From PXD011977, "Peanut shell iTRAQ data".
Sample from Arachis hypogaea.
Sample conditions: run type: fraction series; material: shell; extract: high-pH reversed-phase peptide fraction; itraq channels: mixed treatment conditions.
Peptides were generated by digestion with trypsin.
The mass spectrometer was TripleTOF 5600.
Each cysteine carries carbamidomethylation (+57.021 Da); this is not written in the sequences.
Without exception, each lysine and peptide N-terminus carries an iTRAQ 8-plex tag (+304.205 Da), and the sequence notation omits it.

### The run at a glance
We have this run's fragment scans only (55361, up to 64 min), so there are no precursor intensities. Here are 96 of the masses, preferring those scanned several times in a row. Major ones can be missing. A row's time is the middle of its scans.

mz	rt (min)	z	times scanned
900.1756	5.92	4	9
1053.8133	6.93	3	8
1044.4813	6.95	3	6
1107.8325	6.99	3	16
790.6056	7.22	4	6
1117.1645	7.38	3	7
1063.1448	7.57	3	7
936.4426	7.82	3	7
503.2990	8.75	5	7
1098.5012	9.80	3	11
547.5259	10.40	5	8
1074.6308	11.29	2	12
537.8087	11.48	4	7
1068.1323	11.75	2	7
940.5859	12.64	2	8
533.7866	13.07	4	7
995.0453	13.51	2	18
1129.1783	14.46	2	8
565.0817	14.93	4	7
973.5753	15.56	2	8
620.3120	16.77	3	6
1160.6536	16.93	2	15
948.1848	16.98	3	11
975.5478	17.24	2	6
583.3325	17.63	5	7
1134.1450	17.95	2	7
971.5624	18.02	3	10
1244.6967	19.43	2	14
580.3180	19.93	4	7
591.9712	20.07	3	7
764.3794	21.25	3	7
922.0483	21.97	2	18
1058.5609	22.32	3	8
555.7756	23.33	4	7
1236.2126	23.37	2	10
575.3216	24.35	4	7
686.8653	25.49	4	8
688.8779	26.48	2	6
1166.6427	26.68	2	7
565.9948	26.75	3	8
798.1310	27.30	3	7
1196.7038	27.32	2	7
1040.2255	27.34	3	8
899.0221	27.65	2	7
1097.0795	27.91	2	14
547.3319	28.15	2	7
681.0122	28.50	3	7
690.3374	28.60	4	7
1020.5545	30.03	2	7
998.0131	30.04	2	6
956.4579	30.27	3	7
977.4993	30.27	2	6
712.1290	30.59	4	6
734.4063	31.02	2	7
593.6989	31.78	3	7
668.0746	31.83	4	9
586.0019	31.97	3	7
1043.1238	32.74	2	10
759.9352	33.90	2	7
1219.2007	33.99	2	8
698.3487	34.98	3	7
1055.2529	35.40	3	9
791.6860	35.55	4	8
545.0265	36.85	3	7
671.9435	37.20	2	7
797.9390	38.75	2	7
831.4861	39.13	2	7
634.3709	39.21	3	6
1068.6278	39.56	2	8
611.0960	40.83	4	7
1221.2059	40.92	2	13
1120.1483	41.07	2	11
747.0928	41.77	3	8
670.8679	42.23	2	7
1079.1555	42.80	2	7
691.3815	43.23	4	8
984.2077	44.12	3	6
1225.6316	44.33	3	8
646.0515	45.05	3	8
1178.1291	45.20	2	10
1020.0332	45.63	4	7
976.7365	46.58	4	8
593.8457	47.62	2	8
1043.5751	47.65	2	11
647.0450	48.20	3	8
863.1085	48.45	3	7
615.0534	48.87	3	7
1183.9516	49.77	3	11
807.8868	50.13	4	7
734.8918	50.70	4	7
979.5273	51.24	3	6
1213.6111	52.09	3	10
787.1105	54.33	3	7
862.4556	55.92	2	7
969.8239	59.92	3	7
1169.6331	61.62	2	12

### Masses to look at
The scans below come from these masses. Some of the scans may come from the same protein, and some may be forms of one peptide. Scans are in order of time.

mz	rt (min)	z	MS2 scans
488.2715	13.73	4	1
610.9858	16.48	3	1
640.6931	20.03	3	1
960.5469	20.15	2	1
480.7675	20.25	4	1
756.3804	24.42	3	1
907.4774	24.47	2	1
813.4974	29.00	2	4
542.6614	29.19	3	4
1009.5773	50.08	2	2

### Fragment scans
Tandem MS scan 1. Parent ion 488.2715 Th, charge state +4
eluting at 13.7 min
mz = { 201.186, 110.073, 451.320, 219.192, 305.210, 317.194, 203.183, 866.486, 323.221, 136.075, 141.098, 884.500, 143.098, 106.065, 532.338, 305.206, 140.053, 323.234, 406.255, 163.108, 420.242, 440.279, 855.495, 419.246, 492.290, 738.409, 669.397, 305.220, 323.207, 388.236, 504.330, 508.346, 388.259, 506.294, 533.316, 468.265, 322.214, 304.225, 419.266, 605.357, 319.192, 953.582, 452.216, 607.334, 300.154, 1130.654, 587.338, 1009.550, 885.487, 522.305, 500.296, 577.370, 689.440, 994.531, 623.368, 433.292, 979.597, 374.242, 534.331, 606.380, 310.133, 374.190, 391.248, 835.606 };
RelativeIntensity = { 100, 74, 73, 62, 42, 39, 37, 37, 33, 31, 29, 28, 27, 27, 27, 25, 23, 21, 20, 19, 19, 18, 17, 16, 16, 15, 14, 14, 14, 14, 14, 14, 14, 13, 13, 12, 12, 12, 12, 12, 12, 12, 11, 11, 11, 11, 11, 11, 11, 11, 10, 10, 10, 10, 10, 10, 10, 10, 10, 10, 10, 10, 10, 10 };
Putative peptide: NIHSQVMVLN(deam)GK isolated at M+1, uncertain
From: Heparanase-like protein (Ahy_A03g013414, A0A445DVD3), if the peptide is right
Peaks accounted for: y1 at 451.320, y2 at 508.346, y3 at 623.368, y7++ at 533.316, b2 at 532.338, b3 at 669.397, b5 at 884.500, b6++ at 492.290, b8++ at 607.334, y3-H2O at 605.357, b4-H2O at 738.409, b5-H2O at 866.486, H immonium at 110.073

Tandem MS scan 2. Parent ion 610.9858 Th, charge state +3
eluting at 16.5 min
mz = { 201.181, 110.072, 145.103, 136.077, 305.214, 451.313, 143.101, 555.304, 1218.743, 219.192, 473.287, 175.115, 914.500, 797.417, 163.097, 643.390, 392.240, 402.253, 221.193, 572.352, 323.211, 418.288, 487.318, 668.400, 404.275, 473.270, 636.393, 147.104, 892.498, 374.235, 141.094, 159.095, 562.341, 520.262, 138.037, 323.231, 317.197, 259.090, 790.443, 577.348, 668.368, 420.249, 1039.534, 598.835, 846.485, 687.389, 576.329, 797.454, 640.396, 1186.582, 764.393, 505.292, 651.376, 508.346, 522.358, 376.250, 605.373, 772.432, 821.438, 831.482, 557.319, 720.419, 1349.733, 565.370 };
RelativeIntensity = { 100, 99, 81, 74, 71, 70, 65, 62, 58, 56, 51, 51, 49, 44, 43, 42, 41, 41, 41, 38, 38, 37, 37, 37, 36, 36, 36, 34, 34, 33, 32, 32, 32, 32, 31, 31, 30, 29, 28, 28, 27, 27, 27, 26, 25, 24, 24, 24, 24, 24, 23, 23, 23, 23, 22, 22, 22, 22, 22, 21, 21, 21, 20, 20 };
Putative peptide: SYLENQM(ox)AVALGGR isolated at M+2, probable
From: Uncharacterized protein (Ahy_B06g079784, A0A444YG83)
Peaks accounted for: y4 at 402.253, y5 at 473.287, y6 at 572.352, y7 at 643.390, b1 at 392.240, b2 at 555.304, b3 at 668.400, b6 at 1039.534, b7 at 1186.582, a3 at 640.396, Y immonium at 136.077, whole tag at 305.214

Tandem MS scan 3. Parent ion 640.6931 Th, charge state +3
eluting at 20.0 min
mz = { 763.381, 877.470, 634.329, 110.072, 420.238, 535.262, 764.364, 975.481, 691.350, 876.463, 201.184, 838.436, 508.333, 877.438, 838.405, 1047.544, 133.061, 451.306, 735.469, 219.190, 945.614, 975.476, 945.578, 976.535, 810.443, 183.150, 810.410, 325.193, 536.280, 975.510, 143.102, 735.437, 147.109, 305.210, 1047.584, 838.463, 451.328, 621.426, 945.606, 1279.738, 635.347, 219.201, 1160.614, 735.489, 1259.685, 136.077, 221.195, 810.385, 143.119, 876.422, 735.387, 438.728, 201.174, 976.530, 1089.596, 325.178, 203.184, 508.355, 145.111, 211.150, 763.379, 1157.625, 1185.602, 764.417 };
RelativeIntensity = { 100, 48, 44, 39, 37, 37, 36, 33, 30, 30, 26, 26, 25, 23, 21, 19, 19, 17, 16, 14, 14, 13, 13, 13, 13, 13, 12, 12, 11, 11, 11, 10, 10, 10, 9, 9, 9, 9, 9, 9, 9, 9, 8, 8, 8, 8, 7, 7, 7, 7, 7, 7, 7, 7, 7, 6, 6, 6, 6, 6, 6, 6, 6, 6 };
Putative peptide: DVDGFHPLNIGK, secure
From: Uncharacterized protein (Ahy_A06g027028, A0A445CME0)
Peaks accounted for: y2 at 508.333, y3 at 621.426, y4 at 735.469, y6 at 945.606, b1 at 420.238, b3 at 634.329, b4 at 691.350, b5 at 838.436, b6 at 975.481, b8 at 1185.602, b11++ at 735.387, a8 at 1157.625, H immonium at 110.072, whole tag at 305.210

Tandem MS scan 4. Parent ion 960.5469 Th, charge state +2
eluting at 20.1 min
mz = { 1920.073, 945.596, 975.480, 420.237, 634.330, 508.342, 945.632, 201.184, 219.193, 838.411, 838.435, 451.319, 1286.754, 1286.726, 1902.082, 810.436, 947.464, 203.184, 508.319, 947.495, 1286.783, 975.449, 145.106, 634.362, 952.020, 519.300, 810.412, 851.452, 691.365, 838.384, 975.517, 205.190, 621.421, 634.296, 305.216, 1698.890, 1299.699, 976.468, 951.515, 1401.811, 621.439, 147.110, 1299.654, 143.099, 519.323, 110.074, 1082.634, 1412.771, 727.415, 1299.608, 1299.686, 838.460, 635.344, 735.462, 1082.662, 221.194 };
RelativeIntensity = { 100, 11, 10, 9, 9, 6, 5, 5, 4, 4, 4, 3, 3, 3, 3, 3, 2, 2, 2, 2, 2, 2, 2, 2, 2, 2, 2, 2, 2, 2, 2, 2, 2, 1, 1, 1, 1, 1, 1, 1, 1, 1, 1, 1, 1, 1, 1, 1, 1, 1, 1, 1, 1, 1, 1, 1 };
Same neutral mass as scan 3, at another charge and at about the same time. Recurring here: scan 3's b3, b4, b5, b6, y2, y3, y4 and y6.
Putative peptide: DVDGFHPLNIGK, secure
From: Uncharacterized protein (Ahy_A06g027028, A0A445CME0)
Peaks accounted for: y1 at 451.319, y2 at 508.342, y3 at 621.421, y4 at 735.462, y6 at 945.596, y7 at 1082.662, y9 at 1286.754, b1 at 420.237, b2 at 519.300, b3 at 634.330, b4 at 691.365, b5 at 838.435, b6 at 975.480, b9 at 1299.654, b10 at 1412.771, p-NH3++ at 952.020, p at 1920.073, H immonium at 110.074

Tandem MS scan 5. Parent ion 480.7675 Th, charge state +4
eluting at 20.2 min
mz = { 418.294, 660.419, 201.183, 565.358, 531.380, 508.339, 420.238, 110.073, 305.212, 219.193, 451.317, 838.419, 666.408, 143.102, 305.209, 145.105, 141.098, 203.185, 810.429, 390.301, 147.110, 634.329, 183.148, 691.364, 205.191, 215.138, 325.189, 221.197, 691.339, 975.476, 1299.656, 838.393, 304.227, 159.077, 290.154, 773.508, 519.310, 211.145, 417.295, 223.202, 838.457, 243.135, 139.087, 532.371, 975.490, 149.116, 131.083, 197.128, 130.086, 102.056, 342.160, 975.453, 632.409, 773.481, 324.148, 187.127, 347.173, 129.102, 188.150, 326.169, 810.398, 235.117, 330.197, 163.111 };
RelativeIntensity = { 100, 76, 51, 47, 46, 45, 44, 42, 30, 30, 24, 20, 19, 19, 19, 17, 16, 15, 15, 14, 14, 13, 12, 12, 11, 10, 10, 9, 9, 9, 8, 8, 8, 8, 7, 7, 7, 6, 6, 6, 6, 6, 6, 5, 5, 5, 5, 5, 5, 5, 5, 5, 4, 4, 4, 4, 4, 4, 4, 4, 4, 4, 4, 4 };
The same neutral mass as scan 3, in a different charge state and at about the same time. Recurring here: that scan's b1, b3, b4, b5, b6 and y2.
Putative peptide: DVDGFHPLNIGK, secure
From: Uncharacterized protein (Ahy_A06g027028, A0A445CME0)
Peaks accounted for: y1 at 451.317, y2 at 508.339, b1 at 420.238, b2 at 519.310, b3 at 634.329, b4 at 691.364, b5 at 838.419, b6 at 975.490, b9 at 1299.656, a5 at 810.429, PLN internal at 325.189, H immonium at 110.073, whole tag at 305.212

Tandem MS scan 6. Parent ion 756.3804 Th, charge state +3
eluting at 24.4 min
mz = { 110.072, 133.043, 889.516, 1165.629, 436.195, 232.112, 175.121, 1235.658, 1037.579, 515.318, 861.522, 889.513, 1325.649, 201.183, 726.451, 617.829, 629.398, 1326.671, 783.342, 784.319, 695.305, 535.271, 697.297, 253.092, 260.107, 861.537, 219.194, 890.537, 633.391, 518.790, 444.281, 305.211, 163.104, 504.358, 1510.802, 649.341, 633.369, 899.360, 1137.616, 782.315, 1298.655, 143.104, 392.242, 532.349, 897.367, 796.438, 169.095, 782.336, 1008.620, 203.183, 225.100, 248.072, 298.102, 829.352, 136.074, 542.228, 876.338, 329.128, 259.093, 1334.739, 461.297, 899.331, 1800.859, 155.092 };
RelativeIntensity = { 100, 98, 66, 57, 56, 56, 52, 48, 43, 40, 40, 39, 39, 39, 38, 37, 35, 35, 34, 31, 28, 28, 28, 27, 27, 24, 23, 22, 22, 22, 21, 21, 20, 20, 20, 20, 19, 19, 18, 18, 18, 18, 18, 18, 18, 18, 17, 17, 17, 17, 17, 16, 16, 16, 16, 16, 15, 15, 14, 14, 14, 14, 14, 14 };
Putative peptide: SIQYPSTMLLTADHDDR, probable
From: Uncharacterized protein (Ahy_B06g079784, A0A444YG83)
Peaks accounted for: y1 at 175.121, y4 at 542.228, y5++ at 329.128, y7 at 829.352, b1 at 392.242, b3 at 633.391, b4 at 796.438, H immonium at 110.072, Y immonium at 136.074, whole tag at 305.211

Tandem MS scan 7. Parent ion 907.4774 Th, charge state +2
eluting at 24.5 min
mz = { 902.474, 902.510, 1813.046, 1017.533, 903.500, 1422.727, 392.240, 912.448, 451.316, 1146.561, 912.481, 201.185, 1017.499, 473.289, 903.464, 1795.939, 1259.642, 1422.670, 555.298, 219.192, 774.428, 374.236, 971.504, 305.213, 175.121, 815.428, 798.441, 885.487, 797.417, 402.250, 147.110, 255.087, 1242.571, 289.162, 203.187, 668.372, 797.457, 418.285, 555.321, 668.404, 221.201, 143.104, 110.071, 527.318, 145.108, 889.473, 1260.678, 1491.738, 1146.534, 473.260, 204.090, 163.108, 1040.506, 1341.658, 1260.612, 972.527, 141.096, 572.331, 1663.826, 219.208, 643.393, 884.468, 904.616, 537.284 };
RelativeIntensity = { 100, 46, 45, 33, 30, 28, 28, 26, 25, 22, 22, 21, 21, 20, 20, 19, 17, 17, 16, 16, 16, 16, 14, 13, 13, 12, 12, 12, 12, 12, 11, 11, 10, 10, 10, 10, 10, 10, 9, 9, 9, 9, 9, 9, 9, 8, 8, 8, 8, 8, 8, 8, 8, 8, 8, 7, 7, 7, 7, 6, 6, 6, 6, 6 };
Putative peptide: SYLEN(deam)QMAVALGGR, probable
From: Uncharacterized protein (Ahy_B06g079784, A0A444YG83)
Peaks accounted for: y1 at 175.121, y3 at 289.162, y4 at 402.250, y5 at 473.289, y7 at 643.393, y8 at 774.428, y9 at 902.474, y10 at 1017.499, y11 at 1146.561, y12 at 1259.642, y13 at 1422.727, b1 at 392.240, b2 at 555.298, b3 at 668.404, b5 at 912.448, b6 at 1040.506, b9 at 1341.658, y6-NH3 at 555.321, a2 at 527.318, a5 at 884.468, whole tag at 305.213

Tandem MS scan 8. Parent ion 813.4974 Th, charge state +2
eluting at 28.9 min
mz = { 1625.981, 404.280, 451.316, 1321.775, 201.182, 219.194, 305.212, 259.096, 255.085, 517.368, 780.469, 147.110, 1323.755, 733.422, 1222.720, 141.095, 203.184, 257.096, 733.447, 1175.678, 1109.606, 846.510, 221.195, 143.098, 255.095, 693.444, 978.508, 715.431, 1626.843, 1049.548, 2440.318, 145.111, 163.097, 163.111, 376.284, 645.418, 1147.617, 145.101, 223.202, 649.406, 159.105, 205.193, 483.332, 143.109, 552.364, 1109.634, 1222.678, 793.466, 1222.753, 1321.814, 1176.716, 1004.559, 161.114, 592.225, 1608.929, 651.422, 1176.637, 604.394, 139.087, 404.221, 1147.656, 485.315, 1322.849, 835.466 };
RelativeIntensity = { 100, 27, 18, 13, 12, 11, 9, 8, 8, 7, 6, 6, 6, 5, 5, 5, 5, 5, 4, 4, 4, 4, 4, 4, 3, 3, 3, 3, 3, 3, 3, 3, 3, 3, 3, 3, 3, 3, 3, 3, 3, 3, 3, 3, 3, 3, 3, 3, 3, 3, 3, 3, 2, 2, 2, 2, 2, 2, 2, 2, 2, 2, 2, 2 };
Putative peptide: VLSEISLEK, secure
From: Uncharacterized protein (Ahy_A06g027028, A0A445CME0)
Peaks accounted for: y1 at 451.316, y3 at 693.444, y4 at 780.469, y7 at 1109.634, y8 at 1222.720, b1 at 404.280, b2 at 517.368, b3 at 604.394, b4 at 733.447, b5 at 846.510, b8 at 1175.678, b4-H2O at 715.431, a1 at 376.284, p at 1625.981, whole tag at 305.212

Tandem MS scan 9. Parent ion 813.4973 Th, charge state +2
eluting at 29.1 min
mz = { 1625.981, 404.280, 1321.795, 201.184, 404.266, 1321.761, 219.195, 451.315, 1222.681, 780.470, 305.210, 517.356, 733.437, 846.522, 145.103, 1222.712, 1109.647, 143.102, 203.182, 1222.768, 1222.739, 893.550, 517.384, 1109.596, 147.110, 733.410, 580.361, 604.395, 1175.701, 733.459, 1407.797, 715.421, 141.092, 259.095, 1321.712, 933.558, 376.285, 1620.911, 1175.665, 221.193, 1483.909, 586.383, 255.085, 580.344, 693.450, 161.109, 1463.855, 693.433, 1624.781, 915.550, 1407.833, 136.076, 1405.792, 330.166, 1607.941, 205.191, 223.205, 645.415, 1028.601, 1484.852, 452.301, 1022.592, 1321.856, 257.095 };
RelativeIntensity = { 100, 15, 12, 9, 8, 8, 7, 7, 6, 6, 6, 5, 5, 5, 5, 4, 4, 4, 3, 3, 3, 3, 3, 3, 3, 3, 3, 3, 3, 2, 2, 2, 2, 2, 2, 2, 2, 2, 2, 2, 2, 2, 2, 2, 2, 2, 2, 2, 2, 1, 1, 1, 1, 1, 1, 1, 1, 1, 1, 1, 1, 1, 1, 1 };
Same precursor as scan 8 and at about the same time. Shared peaks include scan 8's b4, b5, b8, y1, y3, y4, y7 and y8.
Putative peptide: VLSEISLEK, secure
From: Uncharacterized protein (Ahy_A06g027028, A0A445CME0)
Peaks accounted for: y1 at 451.315, y2 at 580.361, y3 at 693.450, y4 at 780.470, y5 at 893.550, y6 at 1022.592, y7 at 1109.647, y8 at 1222.712, b1 at 404.280, b2 at 517.356, b3 at 604.395, b4 at 733.437, b5 at 846.522, b6 at 933.558, b8 at 1175.665, b3-H2O at 586.383, b4-H2O at 715.421, b6-H2O at 915.550, a1 at 376.285, p at 1625.981, LSE internal at 330.166, whole tag at 305.210

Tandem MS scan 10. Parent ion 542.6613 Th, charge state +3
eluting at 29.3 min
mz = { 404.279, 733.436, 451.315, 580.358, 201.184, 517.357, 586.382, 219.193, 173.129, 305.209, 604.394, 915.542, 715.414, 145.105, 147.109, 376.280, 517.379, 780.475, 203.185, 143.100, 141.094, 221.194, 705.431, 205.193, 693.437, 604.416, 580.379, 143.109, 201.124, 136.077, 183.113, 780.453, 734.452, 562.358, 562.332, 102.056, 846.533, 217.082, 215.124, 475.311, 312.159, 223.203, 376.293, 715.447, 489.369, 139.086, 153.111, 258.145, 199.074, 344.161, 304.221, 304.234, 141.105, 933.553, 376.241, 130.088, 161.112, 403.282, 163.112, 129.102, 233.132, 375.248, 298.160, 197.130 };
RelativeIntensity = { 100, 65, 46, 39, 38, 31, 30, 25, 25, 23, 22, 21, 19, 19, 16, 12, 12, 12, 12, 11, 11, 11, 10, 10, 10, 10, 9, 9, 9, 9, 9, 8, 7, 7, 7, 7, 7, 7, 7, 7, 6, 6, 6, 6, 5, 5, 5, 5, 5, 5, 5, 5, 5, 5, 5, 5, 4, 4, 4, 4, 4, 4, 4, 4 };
Same neutral mass as scan 9, at another charge and at about the same time. Shared peaks include scan 9's b2, b3, b4, b6, y1, y2, y3 and y4.
Putative peptide: VLSEISLEK, secure
From: Uncharacterized protein (Ahy_A06g027028, A0A445CME0)
Peaks accounted for: y1 at 451.315, y2 at 580.358, y3 at 693.437, y4 at 780.475, b1 at 404.279, b2 at 517.357, b3 at 604.394, b4 at 733.436, b6 at 933.553, b3-H2O at 586.382, b4-H2O at 715.414, b6-H2O at 915.542, a1 at 376.280, a2 at 489.369, LS-CO internal at 173.129, LS-H2O internal at 183.113, LS internal at 201.124, SE internal at 217.082, E immonium at 102.056, whole tag at 305.209

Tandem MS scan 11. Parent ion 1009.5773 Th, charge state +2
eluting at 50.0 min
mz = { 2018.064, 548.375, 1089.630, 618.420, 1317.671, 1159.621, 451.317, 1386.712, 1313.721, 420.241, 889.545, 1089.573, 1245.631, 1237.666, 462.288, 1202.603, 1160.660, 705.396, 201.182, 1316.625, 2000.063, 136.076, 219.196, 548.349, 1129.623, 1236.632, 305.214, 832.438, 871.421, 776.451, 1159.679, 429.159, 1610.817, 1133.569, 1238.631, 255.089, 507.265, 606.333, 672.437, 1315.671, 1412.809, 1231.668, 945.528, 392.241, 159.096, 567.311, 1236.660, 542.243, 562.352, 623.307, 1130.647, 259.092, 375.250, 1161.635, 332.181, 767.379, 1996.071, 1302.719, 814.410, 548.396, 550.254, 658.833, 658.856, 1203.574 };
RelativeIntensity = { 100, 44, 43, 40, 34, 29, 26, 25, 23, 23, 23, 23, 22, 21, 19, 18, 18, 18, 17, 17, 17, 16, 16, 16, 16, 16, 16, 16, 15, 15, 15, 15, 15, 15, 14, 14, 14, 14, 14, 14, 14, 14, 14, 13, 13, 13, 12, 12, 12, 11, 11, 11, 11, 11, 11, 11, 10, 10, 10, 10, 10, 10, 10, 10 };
Putative peptide: DSVVALGGASWNVLLGR, probable
From: peroxidase (Ahy_B04g071400, A0A444ZKN7)
Peaks accounted for: y11 at 1129.623, y13 at 1313.721, y14 at 1412.809, b1 at 420.241, b2 at 507.265, b3 at 606.333, b4 at 705.396, b5 at 776.451, b6 at 889.545, b10 at 1161.635, a1 at 392.241, whole tag at 305.214

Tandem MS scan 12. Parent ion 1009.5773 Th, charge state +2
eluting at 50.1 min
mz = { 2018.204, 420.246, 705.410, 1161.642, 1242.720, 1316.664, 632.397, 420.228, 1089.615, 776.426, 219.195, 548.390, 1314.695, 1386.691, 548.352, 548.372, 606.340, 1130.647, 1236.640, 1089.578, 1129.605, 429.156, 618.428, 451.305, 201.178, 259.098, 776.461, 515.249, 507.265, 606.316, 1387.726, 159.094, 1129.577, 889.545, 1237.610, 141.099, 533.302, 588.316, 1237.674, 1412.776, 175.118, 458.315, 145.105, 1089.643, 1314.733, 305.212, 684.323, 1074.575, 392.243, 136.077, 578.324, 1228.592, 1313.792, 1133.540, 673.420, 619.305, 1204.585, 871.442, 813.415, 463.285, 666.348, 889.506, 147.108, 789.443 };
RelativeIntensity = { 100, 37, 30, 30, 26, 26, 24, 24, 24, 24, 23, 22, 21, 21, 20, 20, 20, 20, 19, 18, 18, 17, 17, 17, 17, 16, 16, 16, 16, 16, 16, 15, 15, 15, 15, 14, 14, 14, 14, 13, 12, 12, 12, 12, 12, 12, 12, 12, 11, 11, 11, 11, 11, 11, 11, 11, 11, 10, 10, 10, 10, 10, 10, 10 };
The same precursor as scan 11 and at about the same time. Recurring here: that scan's b1, b2, b3, b4, b5, b6, b10 and y11.
Putative peptide: DSVVALGGASWNVLLGR, secure
From: peroxidase (Ahy_B04g071400, A0A444ZKN7)
Peaks accounted for: y1 at 175.118, y4 at 458.315, y11 at 1129.605, y12 at 1242.720, y14 at 1412.776, b1 at 420.246, b2 at 507.265, b3 at 606.340, b4 at 705.410, b5 at 776.461, b6 at 889.545, b10 at 1161.642, a1 at 392.243, W immonium at 159.094, whole tag at 305.212

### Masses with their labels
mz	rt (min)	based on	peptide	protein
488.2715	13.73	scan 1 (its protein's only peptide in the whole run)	NIHSQVMVLN(deam)GK isolated at M+1 (only a guess)	Heparanase-like protein (A0A445DVD3), if the peptide is right (rests on one peptide)
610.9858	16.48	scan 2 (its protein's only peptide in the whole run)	SYLENQM(ox)AVALGGR isolated at M+2	Uncharacterized protein (A0A444YG83) (rests on one peptide)
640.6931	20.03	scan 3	DVDGFHPLNIGK	Uncharacterized protein (A0A445CME0)
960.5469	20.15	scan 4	DVDGFHPLNIGK	Uncharacterized protein (A0A445CME0)
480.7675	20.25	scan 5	DVDGFHPLNIGK	Uncharacterized protein (A0A445CME0)
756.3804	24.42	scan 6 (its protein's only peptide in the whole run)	SIQYPSTMLLTADHDDR	Uncharacterized protein (A0A444YG83) (rests on one peptide)
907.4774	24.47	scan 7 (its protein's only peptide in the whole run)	SYLEN(deam)QMAVALGGR	Uncharacterized protein (A0A444YG83) (rests on one peptide)
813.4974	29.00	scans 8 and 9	VLSEISLEK	Uncharacterized protein (A0A445CME0)
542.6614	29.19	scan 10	VLSEISLEK	Uncharacterized protein (A0A445CME0)
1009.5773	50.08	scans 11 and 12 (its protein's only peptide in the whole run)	DSVVALGGASWNVLLGR	peroxidase (A0A444ZKN7) (rests on one peptide)

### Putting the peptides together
- Scans 2, 6 and 7: 2 peptides of Uncharacterized protein (Ahy_B06g079784, A0A444YG83). These scans cover residues 1306-1322 and 1900-1913 of its 2043 residues.
- Scans 3, 4, 5, 8, 9 and 10: 2 peptides of Uncharacterized protein (Ahy_A06g027028, A0A445CME0). These scans cover residues 118-138 of its 330 residues.